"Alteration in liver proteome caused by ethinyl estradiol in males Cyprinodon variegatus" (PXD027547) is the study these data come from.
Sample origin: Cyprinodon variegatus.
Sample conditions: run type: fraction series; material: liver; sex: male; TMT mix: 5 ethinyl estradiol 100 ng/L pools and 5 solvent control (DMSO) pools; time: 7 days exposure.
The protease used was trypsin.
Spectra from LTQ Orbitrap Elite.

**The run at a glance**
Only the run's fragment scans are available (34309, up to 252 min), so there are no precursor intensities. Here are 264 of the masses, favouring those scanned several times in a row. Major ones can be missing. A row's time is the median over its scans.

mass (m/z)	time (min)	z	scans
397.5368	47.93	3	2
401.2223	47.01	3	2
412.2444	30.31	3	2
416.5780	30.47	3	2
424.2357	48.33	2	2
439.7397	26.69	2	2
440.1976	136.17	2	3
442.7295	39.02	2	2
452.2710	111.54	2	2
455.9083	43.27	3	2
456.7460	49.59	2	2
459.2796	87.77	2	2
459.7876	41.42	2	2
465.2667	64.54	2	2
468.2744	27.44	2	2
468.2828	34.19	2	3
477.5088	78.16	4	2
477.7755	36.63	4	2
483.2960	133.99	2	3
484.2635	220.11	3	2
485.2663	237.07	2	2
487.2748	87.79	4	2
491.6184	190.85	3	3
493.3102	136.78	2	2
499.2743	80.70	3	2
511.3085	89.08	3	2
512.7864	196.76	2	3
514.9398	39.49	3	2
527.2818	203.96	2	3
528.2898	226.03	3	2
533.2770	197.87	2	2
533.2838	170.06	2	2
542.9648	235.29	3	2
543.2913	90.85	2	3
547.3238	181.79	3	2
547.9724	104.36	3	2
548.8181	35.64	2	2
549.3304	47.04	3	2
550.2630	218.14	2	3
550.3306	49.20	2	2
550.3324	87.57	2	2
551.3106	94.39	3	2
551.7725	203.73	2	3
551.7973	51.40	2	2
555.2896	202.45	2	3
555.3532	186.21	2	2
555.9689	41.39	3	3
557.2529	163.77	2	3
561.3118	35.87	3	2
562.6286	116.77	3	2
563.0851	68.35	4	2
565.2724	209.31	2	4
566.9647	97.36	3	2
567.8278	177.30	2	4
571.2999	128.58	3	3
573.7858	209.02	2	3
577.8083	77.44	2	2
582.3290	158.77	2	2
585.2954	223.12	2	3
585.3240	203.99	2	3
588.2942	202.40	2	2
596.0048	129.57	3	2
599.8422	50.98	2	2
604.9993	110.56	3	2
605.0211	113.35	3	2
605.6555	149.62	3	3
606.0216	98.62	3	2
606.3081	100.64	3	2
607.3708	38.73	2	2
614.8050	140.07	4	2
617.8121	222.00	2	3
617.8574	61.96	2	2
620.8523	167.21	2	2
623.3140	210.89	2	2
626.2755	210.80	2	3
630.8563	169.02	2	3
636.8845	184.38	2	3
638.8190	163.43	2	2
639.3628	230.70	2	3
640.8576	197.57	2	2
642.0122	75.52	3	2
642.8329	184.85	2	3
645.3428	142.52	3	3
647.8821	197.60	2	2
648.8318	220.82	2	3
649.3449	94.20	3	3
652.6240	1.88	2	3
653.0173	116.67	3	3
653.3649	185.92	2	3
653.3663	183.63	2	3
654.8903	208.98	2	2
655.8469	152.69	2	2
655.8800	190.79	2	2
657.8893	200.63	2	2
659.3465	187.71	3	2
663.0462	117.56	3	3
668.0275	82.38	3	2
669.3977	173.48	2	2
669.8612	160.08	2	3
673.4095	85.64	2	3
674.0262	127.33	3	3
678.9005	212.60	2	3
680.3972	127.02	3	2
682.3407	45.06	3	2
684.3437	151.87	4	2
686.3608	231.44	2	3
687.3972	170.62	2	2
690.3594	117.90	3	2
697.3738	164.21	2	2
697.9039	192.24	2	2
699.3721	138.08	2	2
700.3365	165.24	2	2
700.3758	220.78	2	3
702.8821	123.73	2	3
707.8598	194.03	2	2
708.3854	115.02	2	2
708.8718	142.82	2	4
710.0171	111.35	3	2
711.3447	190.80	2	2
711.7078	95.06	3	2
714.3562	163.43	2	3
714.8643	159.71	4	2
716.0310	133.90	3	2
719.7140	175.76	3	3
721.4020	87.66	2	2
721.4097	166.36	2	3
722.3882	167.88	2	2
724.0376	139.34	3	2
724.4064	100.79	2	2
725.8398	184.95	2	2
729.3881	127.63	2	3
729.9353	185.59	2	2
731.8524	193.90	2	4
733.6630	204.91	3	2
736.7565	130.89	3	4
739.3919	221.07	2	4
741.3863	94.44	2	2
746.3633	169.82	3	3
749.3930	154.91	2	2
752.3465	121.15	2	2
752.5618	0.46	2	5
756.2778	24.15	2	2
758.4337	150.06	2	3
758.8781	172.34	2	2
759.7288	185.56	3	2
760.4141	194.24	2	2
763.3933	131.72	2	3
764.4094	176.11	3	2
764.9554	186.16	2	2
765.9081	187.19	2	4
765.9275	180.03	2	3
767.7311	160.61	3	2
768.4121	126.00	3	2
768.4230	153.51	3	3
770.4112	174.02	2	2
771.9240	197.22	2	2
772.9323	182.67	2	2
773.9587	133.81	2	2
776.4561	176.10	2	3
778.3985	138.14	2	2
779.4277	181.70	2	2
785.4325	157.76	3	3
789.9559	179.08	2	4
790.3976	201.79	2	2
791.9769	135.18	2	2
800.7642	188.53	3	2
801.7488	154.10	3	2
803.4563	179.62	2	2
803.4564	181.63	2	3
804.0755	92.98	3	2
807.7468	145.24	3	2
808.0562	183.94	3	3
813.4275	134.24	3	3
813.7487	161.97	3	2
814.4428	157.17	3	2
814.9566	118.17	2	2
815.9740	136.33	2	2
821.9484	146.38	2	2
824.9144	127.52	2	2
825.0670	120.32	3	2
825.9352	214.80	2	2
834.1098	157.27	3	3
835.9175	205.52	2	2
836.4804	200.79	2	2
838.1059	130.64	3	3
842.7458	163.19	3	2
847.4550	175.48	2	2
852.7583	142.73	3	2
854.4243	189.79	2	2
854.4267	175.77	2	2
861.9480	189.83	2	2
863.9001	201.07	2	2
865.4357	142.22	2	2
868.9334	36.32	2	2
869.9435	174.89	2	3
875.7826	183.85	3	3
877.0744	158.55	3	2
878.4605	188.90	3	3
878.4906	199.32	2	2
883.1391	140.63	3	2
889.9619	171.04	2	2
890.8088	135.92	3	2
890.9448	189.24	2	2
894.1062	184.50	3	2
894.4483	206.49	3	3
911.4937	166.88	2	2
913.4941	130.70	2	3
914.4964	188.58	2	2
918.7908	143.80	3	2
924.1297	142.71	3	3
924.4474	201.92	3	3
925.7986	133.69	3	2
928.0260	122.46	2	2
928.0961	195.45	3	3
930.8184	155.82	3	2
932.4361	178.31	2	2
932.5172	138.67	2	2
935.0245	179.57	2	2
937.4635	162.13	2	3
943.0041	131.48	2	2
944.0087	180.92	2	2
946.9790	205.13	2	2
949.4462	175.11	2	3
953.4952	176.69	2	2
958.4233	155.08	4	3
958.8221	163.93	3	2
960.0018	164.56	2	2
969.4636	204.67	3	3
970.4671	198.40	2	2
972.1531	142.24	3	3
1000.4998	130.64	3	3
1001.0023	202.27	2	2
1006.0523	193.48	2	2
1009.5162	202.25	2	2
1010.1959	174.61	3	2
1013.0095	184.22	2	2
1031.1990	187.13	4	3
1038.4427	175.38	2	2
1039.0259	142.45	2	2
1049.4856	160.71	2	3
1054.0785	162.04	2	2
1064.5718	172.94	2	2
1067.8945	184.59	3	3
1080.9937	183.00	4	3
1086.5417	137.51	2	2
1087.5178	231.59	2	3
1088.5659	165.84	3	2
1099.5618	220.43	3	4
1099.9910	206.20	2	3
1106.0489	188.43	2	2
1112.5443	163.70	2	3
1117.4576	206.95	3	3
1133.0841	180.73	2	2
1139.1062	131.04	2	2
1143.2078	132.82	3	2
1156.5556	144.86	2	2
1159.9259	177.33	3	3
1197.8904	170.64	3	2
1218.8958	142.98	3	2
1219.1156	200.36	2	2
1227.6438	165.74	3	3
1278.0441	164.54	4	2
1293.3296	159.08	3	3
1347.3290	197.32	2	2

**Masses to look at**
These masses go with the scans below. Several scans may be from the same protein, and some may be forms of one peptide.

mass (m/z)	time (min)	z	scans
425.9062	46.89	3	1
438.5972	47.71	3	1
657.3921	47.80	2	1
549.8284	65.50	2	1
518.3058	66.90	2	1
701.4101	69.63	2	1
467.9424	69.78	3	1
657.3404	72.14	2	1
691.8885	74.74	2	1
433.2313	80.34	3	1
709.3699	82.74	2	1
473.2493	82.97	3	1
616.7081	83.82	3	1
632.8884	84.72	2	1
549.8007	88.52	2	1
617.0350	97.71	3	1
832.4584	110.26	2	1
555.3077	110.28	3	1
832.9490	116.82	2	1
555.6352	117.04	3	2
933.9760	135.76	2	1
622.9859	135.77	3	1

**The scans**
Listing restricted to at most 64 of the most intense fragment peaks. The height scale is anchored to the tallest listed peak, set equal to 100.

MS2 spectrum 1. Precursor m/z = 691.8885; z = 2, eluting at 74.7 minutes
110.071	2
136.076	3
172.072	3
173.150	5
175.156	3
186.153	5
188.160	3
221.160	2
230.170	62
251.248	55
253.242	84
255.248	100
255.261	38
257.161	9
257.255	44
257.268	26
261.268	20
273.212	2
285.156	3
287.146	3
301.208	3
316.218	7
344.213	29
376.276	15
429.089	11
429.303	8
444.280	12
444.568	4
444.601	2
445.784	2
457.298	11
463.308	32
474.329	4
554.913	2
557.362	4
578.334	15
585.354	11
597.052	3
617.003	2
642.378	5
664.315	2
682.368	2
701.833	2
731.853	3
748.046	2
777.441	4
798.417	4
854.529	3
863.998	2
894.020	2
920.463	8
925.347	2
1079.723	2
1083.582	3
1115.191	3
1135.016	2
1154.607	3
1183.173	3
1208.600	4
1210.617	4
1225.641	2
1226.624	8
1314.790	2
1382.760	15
Identified fragments: 376.276 y1 +K(tmt), 463.308 y2 +S, 578.334 y3 +N(deam), 798.417 y5 +GY, 344.213 b1 +(tmt)-N, 457.298 b2 +L, 585.354 b3 +Q, 642.378 b4 +G, 920.463 b6 +YN(deam), 316.218 a1, 429.303 a2, 557.362 a3, 1382.760 parent, 136.076 Y immonium, 230.170 tag ion
Top hit: (tmt)-NLQGYN(deam)SK(tmt) (0.99)
From: Glutathione S-transferase rho (A0A3Q2E7J5)

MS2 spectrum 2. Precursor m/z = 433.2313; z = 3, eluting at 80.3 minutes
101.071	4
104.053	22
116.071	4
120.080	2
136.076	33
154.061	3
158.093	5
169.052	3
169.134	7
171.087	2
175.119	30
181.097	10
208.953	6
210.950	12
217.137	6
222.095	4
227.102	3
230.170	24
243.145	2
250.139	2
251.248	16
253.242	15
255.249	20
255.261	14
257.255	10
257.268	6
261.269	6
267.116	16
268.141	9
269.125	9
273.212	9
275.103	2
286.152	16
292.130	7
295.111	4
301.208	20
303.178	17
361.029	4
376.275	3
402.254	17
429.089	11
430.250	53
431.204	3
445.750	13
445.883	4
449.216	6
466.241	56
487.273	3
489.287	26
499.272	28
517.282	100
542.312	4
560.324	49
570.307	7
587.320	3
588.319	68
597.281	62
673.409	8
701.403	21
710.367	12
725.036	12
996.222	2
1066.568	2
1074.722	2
Identified fragments: 175.119 y1 +R, 303.178 y2 +Q, 466.241 y3 +Y, 597.281 y4 +M, 710.367 y5 +L, 301.208 b1 +(tmt)-A, 430.250 b2 +E, 517.282 b3 +S, 588.319 b4 +A, 701.403 b5 +L, 158.093 y1-NH3, 286.152 y2-NH3, 449.216 y3-NH3, 499.272 b3-H2O, 570.307 b4-H2O, 273.212 a1, 402.254 a2, 489.287 a3, 560.324 a4, 673.409 a5, 267.116 MY-CO internal, 292.130 YQ internal, 295.111 MY internal, 101.071 Q immonium, 104.053 M immonium, 136.076 Y immonium, 230.170 tag ion
Top hit: (tmt)-AESALMYQR (0.99)
From: Glutathione S-transferase rho (A0A3Q2E7J5)

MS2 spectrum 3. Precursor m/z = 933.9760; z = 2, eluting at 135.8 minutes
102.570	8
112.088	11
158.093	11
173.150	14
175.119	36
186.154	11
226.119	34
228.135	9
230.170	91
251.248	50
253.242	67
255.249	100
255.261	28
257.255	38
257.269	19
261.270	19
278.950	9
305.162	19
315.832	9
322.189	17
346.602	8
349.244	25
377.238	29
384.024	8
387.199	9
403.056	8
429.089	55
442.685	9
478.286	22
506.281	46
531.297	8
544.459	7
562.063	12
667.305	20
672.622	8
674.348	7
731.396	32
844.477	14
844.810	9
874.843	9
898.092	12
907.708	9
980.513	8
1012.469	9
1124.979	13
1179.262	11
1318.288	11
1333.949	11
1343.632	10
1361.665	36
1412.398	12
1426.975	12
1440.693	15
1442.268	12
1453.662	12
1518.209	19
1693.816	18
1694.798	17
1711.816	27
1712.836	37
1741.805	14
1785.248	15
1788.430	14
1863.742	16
Identified fragments: 175.119 y1 +R, 322.189 y2 +F, 667.305 y5 +ESE, 1361.665 y11, 377.238 b1 +(tmt)-F, 506.281 b2 +E, 731.396 b4 +PQ, 844.477 b5 +I, 158.093 y1-NH3, 305.162 y2-NH3, 349.244 a1, 478.286 a2, 112.088 R-NH3 immonium, 230.170 tag ion
Top hit: (tmt)-FEPQINIEESEFR (0.95)
From: Probable glycerol kinase (A0A3Q2EC52)

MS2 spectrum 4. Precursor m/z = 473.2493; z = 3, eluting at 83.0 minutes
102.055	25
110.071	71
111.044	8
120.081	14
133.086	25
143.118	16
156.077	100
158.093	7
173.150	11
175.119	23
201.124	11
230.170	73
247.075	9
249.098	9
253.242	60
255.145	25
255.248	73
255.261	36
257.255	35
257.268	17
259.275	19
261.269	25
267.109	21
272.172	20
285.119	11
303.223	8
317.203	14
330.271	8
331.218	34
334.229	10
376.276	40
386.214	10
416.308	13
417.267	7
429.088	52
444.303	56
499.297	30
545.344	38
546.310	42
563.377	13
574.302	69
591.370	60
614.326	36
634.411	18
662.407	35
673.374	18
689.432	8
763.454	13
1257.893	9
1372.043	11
Identified fragments: 175.119 y1 +R, 272.172 y2 +P, 386.214 y3 +N, 499.297 y4 +I, 614.326 y5 +D, 317.203 b1 +(tmt)-S, 574.302 b3 +QE, 673.374 b4 +V, 158.093 y1-NH3, 255.145 y2-NH3, 417.267 a2, 546.310 a3, 102.055 E immonium, 230.170 tag ion
Top hit: (tmt)-SQEVMDINPR (0.99)
From: a variant or close relative of Glutathione S-transferase rho (A0A3Q2E7J5)

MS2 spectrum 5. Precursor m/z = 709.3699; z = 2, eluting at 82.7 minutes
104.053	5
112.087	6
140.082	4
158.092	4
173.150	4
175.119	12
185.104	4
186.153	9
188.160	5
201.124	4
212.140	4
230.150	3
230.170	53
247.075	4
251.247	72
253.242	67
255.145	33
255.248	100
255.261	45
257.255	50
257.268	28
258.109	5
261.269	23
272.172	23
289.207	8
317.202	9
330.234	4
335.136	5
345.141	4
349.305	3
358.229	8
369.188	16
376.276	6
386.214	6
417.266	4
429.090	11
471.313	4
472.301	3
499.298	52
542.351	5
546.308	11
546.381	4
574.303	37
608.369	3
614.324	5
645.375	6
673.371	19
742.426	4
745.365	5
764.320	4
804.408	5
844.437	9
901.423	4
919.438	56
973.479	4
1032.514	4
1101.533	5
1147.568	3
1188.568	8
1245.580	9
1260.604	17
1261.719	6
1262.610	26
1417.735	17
The same neutral mass as scan 4, in a different charge state and at about the same time. The peaks in common include that scan's b1, b3, b4, y1, y2, y3, y4 and y5.
Identified fragments: 175.119 y1 +R, 272.172 y2 +P, 386.214 y3 +N, 499.298 y4 +I, 614.324 y5 +D, 745.365 y6 +M, 844.437 y7 +V, 973.479 y8 +E, 1101.533 y9 +Q, 317.202 b1 +(tmt)-S, 574.303 b3 +QE, 673.371 b4 +V, 804.408 b5 +M, 919.438 b6 +D, 1032.514 b7 +I, 158.092 y1-NH3, 255.145 y2-NH3, 369.188 y3-NH3, 901.423 b6-H2O, 289.207 a1, 417.266 a2, 546.308 a3, 645.375 a4, 1417.735 parent, 104.053 M immonium, 112.087 R-NH3 immonium, 230.170 tag ion
Top hit: (tmt)-SQEVMDINPR (0.99)
From: a variant or close relative of Glutathione S-transferase rho (A0A3Q2E7J5)

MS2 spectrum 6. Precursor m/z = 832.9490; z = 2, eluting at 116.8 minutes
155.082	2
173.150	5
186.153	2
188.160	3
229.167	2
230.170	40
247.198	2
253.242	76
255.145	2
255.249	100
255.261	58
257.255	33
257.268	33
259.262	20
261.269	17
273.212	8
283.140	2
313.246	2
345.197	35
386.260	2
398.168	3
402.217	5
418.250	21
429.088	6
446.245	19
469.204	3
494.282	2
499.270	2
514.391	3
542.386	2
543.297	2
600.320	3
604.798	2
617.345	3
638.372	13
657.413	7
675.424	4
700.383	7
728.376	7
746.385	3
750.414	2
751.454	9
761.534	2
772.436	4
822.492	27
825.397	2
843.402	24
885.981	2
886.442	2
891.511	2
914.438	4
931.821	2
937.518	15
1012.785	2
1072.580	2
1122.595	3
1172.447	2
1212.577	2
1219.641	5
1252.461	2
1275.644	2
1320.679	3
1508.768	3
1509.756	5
Identified fragments: 638.372 y3 +K(tmt)DF, 751.454 y4 +L, 822.492 y5 +A, 937.518 y6 +N(deam), 1122.595 y8 +GQ, 1219.641 y9 +P, 345.197 b1 +(tmt)-D, 446.245 b2 +T, 543.297 b3 +P, 600.320 b4 +G, 728.376 b5 +Q, 843.402 b6 +N(deam), 914.438 b7 +A, 750.414 b10²⁺ +LK(tmt)D, 825.397 b6-H2O, 418.250 a2, 700.383 a5, 886.442 a7, 283.140 PGQ internal, 398.168 PGQN(deam) internal, 469.204 PGQN(deam)A internal, 542.386 ALK(tmt) internal, 657.413 N(deam)ALK(tmt) internal, 230.170 tag ion
Top hit: (tmt)-DTPGQN(deam)ALK(tmt)DF (0.99)
From: Glutathione S-transferase rho (A0A3Q2E7J5)

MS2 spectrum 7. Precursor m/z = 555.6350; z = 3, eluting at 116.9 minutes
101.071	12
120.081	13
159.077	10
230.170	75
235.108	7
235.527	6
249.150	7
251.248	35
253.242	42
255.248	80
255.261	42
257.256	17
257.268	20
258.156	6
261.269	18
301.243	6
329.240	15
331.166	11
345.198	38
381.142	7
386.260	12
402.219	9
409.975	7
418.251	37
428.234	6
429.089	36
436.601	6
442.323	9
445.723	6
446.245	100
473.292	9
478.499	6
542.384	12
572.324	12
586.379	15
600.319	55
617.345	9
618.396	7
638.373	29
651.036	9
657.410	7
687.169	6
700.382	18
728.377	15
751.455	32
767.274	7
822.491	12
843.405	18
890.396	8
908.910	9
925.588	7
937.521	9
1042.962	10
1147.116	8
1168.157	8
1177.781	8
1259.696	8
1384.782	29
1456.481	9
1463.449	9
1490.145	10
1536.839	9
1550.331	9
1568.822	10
Same neutral mass as scan 6, in a different charge state and at about the same time. Shared peaks include scan 6's b2, b4, b5, b6, y3, y4, y5 and y6.
Identified fragments: 638.373 y3 +K(tmt)DF, 751.455 y4 +L, 822.491 y5 +A, 937.521 y6 +N(deam), 345.198 b1 +(tmt)-D, 446.245 b2 +T, 600.319 b4 +PG, 728.377 b5 +Q, 843.405 b6 +N(deam), 1384.782 b9 +ALK(tmt), 428.234 b2-H2O, 418.251 a2, 572.324 a4, 700.382 a5, 542.384 ALK(tmt) internal, 586.379 LK(tmt)D internal, 657.410 N(deam)ALK(tmt) internal, 101.071 Q immonium, 120.081 F immonium, 230.170 tag ion
Top hit: (tmt)-DTPGQN(deam)ALK(tmt)DF (0.99)
From: Glutathione S-transferase rho (A0A3Q2E7J5)

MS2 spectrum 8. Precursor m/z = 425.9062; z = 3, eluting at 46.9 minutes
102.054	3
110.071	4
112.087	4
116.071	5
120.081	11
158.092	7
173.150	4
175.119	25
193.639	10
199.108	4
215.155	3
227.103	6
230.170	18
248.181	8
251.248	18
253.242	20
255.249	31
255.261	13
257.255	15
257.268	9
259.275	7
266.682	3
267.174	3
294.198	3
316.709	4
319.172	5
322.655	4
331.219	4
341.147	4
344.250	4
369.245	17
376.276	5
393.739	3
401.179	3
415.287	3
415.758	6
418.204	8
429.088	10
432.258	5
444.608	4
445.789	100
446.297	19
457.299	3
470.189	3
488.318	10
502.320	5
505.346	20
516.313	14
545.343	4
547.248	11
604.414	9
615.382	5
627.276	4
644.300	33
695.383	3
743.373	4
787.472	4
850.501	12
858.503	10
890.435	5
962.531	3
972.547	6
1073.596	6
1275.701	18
Identified fragments: 175.119 y1 +R, 418.204 y3 +NE, 547.248 y4 +E, 644.300 y5 +P, 322.655 y5²⁺, 743.373 y6 +V, 890.435 y7 +F, 193.639 b1²⁺ +(tmt)-R, 267.174 b2²⁺ +F, 316.709 b3²⁺ +V, 858.503 b5 +PE, 972.547 b6 +N, 158.092 y1-NH3, 401.179 y3-NH3, 627.276 y5-NH3, 516.313 b2-NH3, 615.382 b3-NH3, 505.346 a2, 604.414 a3, 1275.701 parent, 341.147 PEN internal, 470.189 PENE internal, 102.054 E immonium, 112.087 R-NH3 immonium, 120.081 F immonium, 230.170 tag ion
Top hit: (tmt)-RFVPENER (0.99)
From: Glutathione S-transferase rho (A0A3Q2E7J5)

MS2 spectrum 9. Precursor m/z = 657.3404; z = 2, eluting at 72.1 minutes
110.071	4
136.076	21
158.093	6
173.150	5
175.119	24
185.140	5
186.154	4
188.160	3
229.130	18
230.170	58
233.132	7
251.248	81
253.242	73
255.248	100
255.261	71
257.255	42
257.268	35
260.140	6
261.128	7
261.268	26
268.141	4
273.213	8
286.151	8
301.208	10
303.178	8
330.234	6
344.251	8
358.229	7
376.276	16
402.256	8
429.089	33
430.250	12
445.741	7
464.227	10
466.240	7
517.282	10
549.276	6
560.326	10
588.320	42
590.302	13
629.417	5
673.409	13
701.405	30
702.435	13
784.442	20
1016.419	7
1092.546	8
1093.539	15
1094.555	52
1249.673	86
Compared with scan 2, this peptide measures about 15.99 Da heavier. Recurring here: scan 2's b1, b2, b3, b4, b5, y1, y2 and y3.
Identified fragments: 175.119 y1 +R, 303.178 y2 +Q, 466.240 y3 +Y, 301.208 b1 +(tmt)-A, 430.250 b2 +E, 517.282 b3 +S, 588.320 b4 +A, 701.405 b5 +L, 158.093 y1-NH3, 286.151 y2-NH3, 549.276 y4-CH4SO, 784.442 b6-CH4SO, 273.213 a1, 402.256 a2, 560.326 a4, 673.409 a5, 136.076 Y immonium, 230.170 tag ion
Top hit: (tmt)-AESALM(ox)YQR (0.99)
From: Glutathione S-transferase rho (A0A3Q2E7J5)

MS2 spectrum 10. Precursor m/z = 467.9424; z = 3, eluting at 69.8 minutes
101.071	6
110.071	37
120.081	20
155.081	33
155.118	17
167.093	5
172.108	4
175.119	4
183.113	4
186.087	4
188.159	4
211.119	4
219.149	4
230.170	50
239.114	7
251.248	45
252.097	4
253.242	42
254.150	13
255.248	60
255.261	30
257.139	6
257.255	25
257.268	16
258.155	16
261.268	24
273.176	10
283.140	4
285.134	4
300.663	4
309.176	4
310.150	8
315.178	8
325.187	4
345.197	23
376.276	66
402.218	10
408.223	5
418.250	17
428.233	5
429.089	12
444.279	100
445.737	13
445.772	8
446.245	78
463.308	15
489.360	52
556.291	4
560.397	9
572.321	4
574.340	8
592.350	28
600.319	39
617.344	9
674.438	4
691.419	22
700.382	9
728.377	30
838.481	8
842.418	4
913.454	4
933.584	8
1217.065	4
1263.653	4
Against scan 7, this peptide measures about 263.08 Da lighter. Recurring here: scan 7's b1, b2, b4 and b5. Moved by the same mass: scan 7's y6 to 674.438 (y4 here).
Identified fragments: 376.276 y1 +K(tmt), 489.360 y2 +L, 560.397 y3 +A, 674.438 y4 +N, 345.197 b1 +(tmt)-D, 446.245 b2 +T, 600.319 b4 +PG, 728.377 b5 +Q, 842.418 b6 +N, 913.454 b7 +A, 428.233 b2-H2O, 418.250 a2, 572.321 a4, 700.382 a5, 283.140 PGQ internal, 101.071 Q immonium, 230.170 tag ion
Top hit: (tmt)-DTPGQNALK(tmt) (0.99)
From: Glutathione S-transferase rho (A0A3Q2E7J5)

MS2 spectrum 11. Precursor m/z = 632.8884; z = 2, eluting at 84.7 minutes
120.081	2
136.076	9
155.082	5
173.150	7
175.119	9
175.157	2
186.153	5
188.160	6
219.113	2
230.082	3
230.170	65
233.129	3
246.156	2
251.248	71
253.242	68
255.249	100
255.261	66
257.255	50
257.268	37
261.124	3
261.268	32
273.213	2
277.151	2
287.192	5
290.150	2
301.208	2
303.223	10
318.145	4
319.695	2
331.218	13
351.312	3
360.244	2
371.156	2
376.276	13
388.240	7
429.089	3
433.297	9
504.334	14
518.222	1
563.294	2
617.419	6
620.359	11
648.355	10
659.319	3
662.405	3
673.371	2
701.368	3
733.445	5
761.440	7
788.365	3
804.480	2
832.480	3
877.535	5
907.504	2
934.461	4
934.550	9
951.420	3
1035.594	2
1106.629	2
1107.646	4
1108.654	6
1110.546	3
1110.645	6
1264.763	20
Identified fragments: 376.276 y1 +K(tmt), 433.297 y2 +G, 504.334 y3 +A, 617.419 y4 +L, 877.535 y6 +PY, 934.550 y7 +G, 331.218 b1 +(tmt)-T, 388.240 b2 +G, 648.355 b4 +PY, 761.440 b5 +L, 832.480 b6 +A, 303.223 a1, 360.244 a2, 620.359 a4, 733.445 a5, 804.480 a6, 1264.763 parent, 136.076 Y immonium, 230.170 tag ion
Top hit: (tmt)-TGPYLAGK(tmt) (0.99)
From: Glutathione S-transferase rho (A0A3Q2E7J5)

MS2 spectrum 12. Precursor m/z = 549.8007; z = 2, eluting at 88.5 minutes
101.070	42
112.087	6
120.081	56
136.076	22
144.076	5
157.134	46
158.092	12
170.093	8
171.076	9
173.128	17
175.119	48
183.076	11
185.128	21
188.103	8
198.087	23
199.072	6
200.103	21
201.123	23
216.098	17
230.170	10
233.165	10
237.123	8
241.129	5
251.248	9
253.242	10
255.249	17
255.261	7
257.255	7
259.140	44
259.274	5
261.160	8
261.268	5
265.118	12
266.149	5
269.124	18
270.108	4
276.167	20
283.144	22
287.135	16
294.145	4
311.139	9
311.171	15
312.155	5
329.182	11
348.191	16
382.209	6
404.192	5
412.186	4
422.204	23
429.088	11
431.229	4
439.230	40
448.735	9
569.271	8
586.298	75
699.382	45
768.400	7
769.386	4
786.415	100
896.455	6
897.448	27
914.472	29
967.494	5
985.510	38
Identified fragments: 175.119 y1 +R, 276.167 y2 +T, 439.230 y3 +Y, 586.298 y4 +F, 699.382 y5 +L, 786.415 y6 +S, 914.472 y7 +Q, 985.510 y8 +A, 185.128 b2 +LA, 158.092 y1-NH3, 259.140 y2-NH3, 422.204 y3-NH3, 569.271 y4-NH3, 768.400 y6-H2O, 769.386 y6-NH3, 896.455 y7-H2O, 897.448 y7-NH3, 448.735 y7-H2O²⁺, 967.494 y8-H2O, 382.209 b4-H2O, 157.134 a2, 173.128 SL-CO internal, 188.103 QS-CO internal, 198.087 QS-H2O internal, 200.103 AQ internal, 201.123 SL internal, 216.098 QS internal, 233.165 LF-CO internal, 237.123 YT-CO internal, 261.160 LF internal, 265.118 YT internal, 269.124 AQS-H2O internal, 283.144 FY-CO internal, 287.135 AQS internal, 311.139 FY internal, 311.171 QSL-H2O internal, 329.182 QSL internal, 348.191 SLF internal, 412.186 FYT internal, 101.070 Q immonium, 112.087 R-NH3 immonium, 120.081 F immonium, 136.076 Y immonium
Top hit: LAQSLFYTR (0.99)
From: Glutathione S-transferase rho (A0A3Q2E7J5)

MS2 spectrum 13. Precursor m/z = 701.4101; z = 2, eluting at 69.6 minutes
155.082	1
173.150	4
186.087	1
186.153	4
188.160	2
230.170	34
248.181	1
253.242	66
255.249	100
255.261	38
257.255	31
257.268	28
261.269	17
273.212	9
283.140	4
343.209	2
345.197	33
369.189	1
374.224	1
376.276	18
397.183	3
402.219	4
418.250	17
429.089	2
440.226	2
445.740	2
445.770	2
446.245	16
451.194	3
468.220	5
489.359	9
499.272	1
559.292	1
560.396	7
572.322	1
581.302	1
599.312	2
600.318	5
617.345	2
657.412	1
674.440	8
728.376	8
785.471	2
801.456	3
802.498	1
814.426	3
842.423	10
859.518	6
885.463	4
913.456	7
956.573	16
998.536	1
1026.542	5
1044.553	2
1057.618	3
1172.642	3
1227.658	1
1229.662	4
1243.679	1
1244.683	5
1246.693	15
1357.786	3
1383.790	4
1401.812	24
Same neutral mass as scan 10, at another charge and at about the same time. The peaks in common include scan 10's b4, b5, b6, b7, y1, y2, y3 and y4.
Identified fragments: 376.276 y1 +K(tmt), 489.359 y2 +L, 560.396 y3 +A, 674.440 y4 +N, 802.498 y5 +Q, 859.518 y6 +G, 956.573 y7 +P, 1057.618 y8 +T, 345.197 b1 +(tmt)-D, 446.245 b2 +T, 600.318 b4 +PG, 728.376 b5 +Q, 842.423 b6 +N, 913.456 b7 +A, 1026.542 b8 +L, 657.412 y4-NH3, 785.471 y5-NH3, 418.250 a2, 572.322 a4, 814.426 a6, 885.463 a7, 1401.812 parent, 283.140 PGQ internal, 397.183 PGQN internal, 468.220 PGQNA internal, 581.302 PGQNAL internal, 230.170 tag ion
Top hit: (tmt)-DTPGQNALK(tmt) (0.99)
From: Glutathione S-transferase rho (A0A3Q2E7J5)

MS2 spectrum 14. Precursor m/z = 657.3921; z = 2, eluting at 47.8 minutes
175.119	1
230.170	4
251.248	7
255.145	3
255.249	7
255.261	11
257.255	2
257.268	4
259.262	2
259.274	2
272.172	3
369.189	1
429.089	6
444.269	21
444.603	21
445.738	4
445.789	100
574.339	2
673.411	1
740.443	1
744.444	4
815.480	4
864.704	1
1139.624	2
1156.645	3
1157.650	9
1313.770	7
Identified fragments: 175.119 y1 +R, 272.172 y2 +P, 740.443 y7, 574.339 b3 +SK(tmt)E, 673.411 b4 +V, 744.444 b5 +A, 815.480 b6 +A, 255.145 y2-NH3, 369.189 y3-NH3, 1313.770 parent, 230.170 tag ion
Top hit: SK(tmt)EVAAINPR (0.90)
From: Glutathione S-transferase rho (A0A3Q2E7J5)

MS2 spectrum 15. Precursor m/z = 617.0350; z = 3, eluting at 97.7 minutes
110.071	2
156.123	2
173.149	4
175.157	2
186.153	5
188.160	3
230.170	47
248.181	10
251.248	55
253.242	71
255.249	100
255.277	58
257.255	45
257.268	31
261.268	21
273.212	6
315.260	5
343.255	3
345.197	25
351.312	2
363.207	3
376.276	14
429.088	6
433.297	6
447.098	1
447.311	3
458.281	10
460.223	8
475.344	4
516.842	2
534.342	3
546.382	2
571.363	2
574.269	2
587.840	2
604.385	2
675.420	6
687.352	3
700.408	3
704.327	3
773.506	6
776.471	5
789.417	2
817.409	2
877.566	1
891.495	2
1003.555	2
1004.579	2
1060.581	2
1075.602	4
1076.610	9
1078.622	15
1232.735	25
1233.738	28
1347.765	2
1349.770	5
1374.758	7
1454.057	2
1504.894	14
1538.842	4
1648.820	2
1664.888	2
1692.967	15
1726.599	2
Identified fragments: 376.276 y1 +K(tmt), 475.344 y2 +V, 604.385 y3 +E, 675.420 y4 +A, 516.842 y5²⁺ +K(tmt), 1504.894 y9, 345.197 b1 +(tmt)-N(deam), 704.327 b4 +TEE, 817.409 b5 +L, 587.840 b6²⁺ +K(tmt), 1374.758 b8 +AE, 789.417 a5, 230.170 tag ion
Top hit: (tmt)-N(deam)TEELK(tmt)AEVK(tmt) (0.90)
From: Glutathione S-transferase rho (A0A3Q2E7J5)

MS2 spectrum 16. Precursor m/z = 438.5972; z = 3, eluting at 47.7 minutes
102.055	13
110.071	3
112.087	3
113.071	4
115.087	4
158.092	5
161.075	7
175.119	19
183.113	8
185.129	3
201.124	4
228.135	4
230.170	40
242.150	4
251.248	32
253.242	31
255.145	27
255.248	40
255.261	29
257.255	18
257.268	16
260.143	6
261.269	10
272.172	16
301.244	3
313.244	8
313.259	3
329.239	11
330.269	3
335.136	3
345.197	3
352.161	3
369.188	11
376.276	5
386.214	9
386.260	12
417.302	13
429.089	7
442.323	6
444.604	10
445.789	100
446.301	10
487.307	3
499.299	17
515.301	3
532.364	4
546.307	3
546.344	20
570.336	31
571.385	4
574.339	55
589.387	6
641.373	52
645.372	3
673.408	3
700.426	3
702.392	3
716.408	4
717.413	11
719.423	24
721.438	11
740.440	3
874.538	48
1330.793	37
Same neutral mass as scan 14, at another charge and at about the same time. Recurring here: that scan's b3, b4, y1, y2 and y7.
Identified fragments: 175.119 y1 +R, 272.172 y2 +P, 386.214 y3 +N, 499.299 y4 +I, 570.336 y5 +A, 641.373 y6 +A, 740.440 y7 +V, 574.339 b3 +SK(tmt)E, 673.408 b4 +V, 158.092 y1-NH3, 255.145 y2-NH3, 369.188 y3-NH3, 417.302 a2, 546.344 a3, 242.150 VAA internal, 102.055 E immonium, 112.087 R-NH3 immonium, 230.170 tag ion
Top hit: SK(tmt)EVAAINPR (0.99)
From: Glutathione S-transferase rho (A0A3Q2E7J5)

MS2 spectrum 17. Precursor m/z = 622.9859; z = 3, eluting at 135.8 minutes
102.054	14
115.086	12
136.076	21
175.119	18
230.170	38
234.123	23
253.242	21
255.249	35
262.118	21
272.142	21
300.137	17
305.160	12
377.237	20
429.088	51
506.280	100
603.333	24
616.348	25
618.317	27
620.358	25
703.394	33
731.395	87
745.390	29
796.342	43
The same neutral mass as scan 3, in a different charge state and at about the same time. The peaks in common include that scan's b1, b2, b4 and y1.
Identified fragments: 175.119 y1 +R, 796.342 y6, 377.237 b1 +(tmt)-F, 506.280 b2 +E, 603.333 b3 +P, 731.395 b4 +Q, 305.160 y2-NH3, 703.394 a4, 102.054 E immonium, 230.170 tag ion
Top hit: (tmt)-FEPQINIEESEFR (0.85); else something unlisted (0.15)
From: Probable glycerol kinase (A0A3Q2EC52)

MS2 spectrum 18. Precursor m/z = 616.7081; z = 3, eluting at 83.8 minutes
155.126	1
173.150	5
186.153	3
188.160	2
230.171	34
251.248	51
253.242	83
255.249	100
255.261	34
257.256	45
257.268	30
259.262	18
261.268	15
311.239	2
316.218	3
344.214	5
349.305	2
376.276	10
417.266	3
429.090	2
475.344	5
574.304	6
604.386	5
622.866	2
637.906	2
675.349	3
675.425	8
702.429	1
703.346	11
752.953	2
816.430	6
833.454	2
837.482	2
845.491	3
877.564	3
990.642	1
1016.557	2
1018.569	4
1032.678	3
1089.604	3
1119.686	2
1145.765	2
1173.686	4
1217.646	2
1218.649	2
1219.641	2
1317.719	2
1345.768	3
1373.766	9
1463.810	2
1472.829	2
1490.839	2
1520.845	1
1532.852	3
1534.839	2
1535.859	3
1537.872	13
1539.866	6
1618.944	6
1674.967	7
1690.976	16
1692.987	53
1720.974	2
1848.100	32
Against scan 15, the neutral mass is about 0.98 Da lighter. The peaks in common include that scan's y1, y2, y3 and y4. Moved by the same mass: that scan's b1 to 344.214, b4 to 703.346, b5 to 816.430, b8 to 1373.766.
Identified fragments: 376.276 y1 +K(tmt), 475.344 y2 +V, 604.386 y3 +E, 675.425 y4 +A, 1032.678 y5 +K(tmt), 1145.765 y6 +L, 637.906 y7²⁺ +E, 702.429 y8²⁺ +E, 752.953 y9²⁺ +T, 344.214 b1 +(tmt)-N, 574.304 b3 +TE, 703.346 b4 +E, 816.430 b5 +L, 1173.686 b6 +K(tmt), 622.866 b7²⁺ +A, 1373.766 b8 +E, 1472.829 b9 +V, 316.218 a1, 417.266 a2, 675.349 a4, 1345.768 a8, 1848.100 parent, 230.171 tag ion
Top hit: (tmt)-NTEELK(tmt)AEVK(tmt) (0.90)
From: Glutathione S-transferase rho (A0A3Q2E7J5)

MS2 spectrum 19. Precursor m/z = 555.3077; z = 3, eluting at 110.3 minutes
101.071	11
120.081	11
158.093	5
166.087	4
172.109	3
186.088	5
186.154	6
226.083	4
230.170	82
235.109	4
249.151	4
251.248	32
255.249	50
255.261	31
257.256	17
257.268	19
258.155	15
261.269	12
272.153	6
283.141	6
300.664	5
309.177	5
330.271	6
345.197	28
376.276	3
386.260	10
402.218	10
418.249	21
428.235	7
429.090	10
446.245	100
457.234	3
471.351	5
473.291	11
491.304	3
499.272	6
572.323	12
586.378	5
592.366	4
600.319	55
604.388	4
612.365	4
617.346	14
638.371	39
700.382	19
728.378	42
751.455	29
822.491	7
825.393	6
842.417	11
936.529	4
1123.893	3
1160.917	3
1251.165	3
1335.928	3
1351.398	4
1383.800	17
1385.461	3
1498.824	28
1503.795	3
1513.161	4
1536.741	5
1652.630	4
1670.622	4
Relative to scan 7, this peptide measures about 0.98 Da lighter. Recurring here: that scan's b1, b2, b4, b5, y3, y4 and y5. Moved by the same mass: scan 7's b6 to 842.417, b9 to 1383.800, y6 to 936.529.
Identified fragments: 166.087 y1 +F, 638.371 y3 +K(tmt)D, 751.455 y4 +L, 822.491 y5 +A, 936.529 y6 +N, 345.197 b1 +(tmt)-D, 446.245 b2 +T, 600.319 b4 +PG, 728.378 b5 +Q, 842.417 b6 +N, 1383.800 b9 +ALK(tmt), 1498.824 b10 +D, 428.235 b2-H2O, 825.393 b6-NH3, 418.249 a2, 572.323 a4, 700.382 a5, 158.093 GQ-CO internal, 186.088 GQ internal, 283.141 PGQ internal, 471.351 LK(tmt) internal, 473.291 K(tmt)D internal, 586.378 LK(tmt)D internal, 101.071 Q immonium, 120.081 F immonium, 230.170 tag ion
Top hit: (tmt)-DTPGQNALK(tmt)DF (0.99)
From: Glutathione S-transferase rho (A0A3Q2E7J5)

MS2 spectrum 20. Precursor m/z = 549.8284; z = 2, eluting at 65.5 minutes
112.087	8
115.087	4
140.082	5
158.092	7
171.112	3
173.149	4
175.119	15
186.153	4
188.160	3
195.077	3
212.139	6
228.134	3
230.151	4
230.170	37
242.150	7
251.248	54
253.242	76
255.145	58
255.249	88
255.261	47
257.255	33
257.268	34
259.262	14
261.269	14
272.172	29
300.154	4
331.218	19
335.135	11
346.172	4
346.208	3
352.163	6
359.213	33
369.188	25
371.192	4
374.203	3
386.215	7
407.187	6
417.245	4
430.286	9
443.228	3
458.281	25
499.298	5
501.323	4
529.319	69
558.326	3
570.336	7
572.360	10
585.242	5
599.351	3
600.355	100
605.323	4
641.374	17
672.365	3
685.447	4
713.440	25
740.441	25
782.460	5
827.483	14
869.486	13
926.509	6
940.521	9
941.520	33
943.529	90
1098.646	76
Against scan 14, this peptide measures about 215.13 Da lighter. Shared peaks include that scan's y1, y2 and y7. Moved by the same mass: scan 14's b3 to 359.213 (b1 here), b4 to 458.281 (b2 here), b5 to 529.319 (b3 here), b6 to 600.355 (b4 here).
Identified fragments: 175.119 y1 +R, 272.172 y2 +P, 386.215 y3 +N, 499.298 y4 +I, 570.336 y5 +A, 641.374 y6 +A, 740.441 y7 +V, 359.213 b1 +(tmt)-E, 458.281 b2 +V, 529.319 b3 +A, 600.355 b4 +A, 713.440 b5 +I, 827.483 b6 +N, 158.092 y1-NH3, 255.145 y2-NH3, 369.188 y3-NH3, 331.218 a1, 430.286 a2, 501.323 a3, 572.360 a4, 685.447 a5, 1098.646 parent, 242.150 VAA internal, 112.087 R-NH3 immonium, 230.170 tag ion
Top hit: (tmt)-EVAAINPR (0.99)
From: Glutathione S-transferase rho (A0A3Q2E7J5)

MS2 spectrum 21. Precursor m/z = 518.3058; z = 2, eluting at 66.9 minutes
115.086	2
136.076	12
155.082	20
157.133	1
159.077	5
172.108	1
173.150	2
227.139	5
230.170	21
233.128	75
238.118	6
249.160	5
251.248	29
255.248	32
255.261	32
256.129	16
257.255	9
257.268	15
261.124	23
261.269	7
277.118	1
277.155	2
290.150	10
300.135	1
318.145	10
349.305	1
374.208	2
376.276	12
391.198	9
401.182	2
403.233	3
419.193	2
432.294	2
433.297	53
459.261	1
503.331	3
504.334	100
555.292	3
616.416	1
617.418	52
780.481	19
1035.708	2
Compared with scan 11, this peptide measures about 229.17 Da lighter. Recurring here: that scan's y1, y2, y3 and y4. Moved by the same mass: that scan's b2 to 159.077, b4 to 419.193.
Identified fragments: 376.276 y1 +K(tmt), 433.297 y2 +G, 504.334 y3 +A, 617.418 y4 +L, 780.481 y5 +Y, 159.077 b2 +TG, 256.129 b3 +P, 419.193 b4 +Y, 238.118 b3-H2O, 401.182 b4-H2O, 391.198 a4, 155.082 GP internal, 233.128 PY-CO internal, 249.160 YL-CO internal, 261.124 PY internal, 277.155 YL internal, 318.145 GPY internal, 374.208 PYL internal, 136.076 Y immonium, 230.170 tag ion
Top hit: TGPYLAGK(tmt) (0.99)
From: Glutathione S-transferase rho (A0A3Q2E7J5)

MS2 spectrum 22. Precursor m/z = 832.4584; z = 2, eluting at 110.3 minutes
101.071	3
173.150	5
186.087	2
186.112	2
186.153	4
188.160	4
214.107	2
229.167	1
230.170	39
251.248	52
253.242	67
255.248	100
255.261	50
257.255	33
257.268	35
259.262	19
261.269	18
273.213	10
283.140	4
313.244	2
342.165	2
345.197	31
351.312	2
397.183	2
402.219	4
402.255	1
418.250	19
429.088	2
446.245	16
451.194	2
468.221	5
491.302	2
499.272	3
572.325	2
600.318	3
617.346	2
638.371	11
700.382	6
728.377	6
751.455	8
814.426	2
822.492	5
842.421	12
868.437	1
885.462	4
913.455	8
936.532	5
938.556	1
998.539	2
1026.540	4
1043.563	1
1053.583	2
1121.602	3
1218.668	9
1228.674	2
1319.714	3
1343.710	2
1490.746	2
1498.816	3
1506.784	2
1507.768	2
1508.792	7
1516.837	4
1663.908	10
The same neutral mass as scan 19, in a different charge state and at about the same time. The peaks in common include scan 19's b4, b5, b6, b10, y3, y4, y5 and y6.
Identified fragments: 638.371 y3 +K(tmt)DF, 751.455 y4 +L, 822.492 y5 +A, 936.532 y6 +N, 1218.668 y9 +PGQ, 1319.714 y10 +T, 345.197 b1 +(tmt)-D, 446.245 b2 +T, 600.318 b4 +PG, 728.377 b5 +Q, 842.421 b6 +N, 913.455 b7 +A, 1026.540 b8 +L, 1498.816 b10 +K(tmt)D, 418.250 a2, 572.325 a4, 700.382 a5, 814.426 a6, 885.462 a7, 1663.908 parent, 283.140 PGQ internal, 397.183 PGQN internal, 468.221 PGQNA internal, 101.071 Q immonium, 230.170 tag ion
Top hit: (tmt)-DTPGQNALK(tmt)DF (0.99)
From: Glutathione S-transferase rho (A0A3Q2E7J5)

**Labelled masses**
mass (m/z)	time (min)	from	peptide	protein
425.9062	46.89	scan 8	(tmt)-RFVPENER	Glutathione S-transferase rho (A0A3Q2E7J5)
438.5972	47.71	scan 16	SK(tmt)EVAAINPR	Glutathione S-transferase rho (A0A3Q2E7J5)
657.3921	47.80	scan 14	SK(tmt)EVAAINPR	Glutathione S-transferase rho (A0A3Q2E7J5)
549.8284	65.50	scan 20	(tmt)-EVAAINPR	Glutathione S-transferase rho (A0A3Q2E7J5)
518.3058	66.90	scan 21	TGPYLAGK(tmt)	Glutathione S-transferase rho (A0A3Q2E7J5)
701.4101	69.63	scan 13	(tmt)-DTPGQNALK(tmt)	Glutathione S-transferase rho (A0A3Q2E7J5)
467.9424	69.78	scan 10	(tmt)-DTPGQNALK(tmt)	Glutathione S-transferase rho (A0A3Q2E7J5)
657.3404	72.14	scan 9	(tmt)-AESALM(ox)YQR	Glutathione S-transferase rho (A0A3Q2E7J5)
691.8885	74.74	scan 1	(tmt)-NLQGYN(deam)SK(tmt)	Glutathione S-transferase rho (A0A3Q2E7J5)
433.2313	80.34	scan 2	(tmt)-AESALMYQR	Glutathione S-transferase rho (A0A3Q2E7J5)
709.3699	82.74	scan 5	(tmt)-SQEVMDINPR	a variant or close relative of Glutathione S-transferase rho (A0A3Q2E7J5)
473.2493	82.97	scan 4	(tmt)-SQEVMDINPR	a variant or close relative of Glutathione S-transferase rho (A0A3Q2E7J5)
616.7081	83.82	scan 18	(tmt)-NTEELK(tmt)AEVK(tmt)	Glutathione S-transferase rho (A0A3Q2E7J5)
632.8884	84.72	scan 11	(tmt)-TGPYLAGK(tmt)	Glutathione S-transferase rho (A0A3Q2E7J5)
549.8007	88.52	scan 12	LAQSLFYTR	Glutathione S-transferase rho (A0A3Q2E7J5)
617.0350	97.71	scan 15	(tmt)-N(deam)TEELK(tmt)AEVK(tmt)	Glutathione S-transferase rho (A0A3Q2E7J5)
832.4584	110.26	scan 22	(tmt)-DTPGQNALK(tmt)DF	Glutathione S-transferase rho (A0A3Q2E7J5)
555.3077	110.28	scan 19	(tmt)-DTPGQNALK(tmt)DF	Glutathione S-transferase rho (A0A3Q2E7J5)
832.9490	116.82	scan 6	(tmt)-DTPGQN(deam)ALK(tmt)DF	Glutathione S-transferase rho (A0A3Q2E7J5)
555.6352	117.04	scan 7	(tmt)-DTPGQN(deam)ALK(tmt)DF	Glutathione S-transferase rho (A0A3Q2E7J5)
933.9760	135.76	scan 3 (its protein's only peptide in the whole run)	(tmt)-FEPQINIEESEFR	Probable glycerol kinase (A0A3Q2EC52) (rests on one peptide)
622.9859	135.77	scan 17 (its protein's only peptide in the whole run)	(tmt)-FEPQINIEESEFR	Probable glycerol kinase (A0A3Q2EC52) (rests on one peptide)

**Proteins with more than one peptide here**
- Scans 1, 2, 4, 5, 6, 7, 8, 9, 10, 11, 12, 13, 14, 15, 16, 18, 19, 20, 21 and 22: 11 peptides of Glutathione S-transferase rho (A0A3Q2E7J5) or of its close relatives.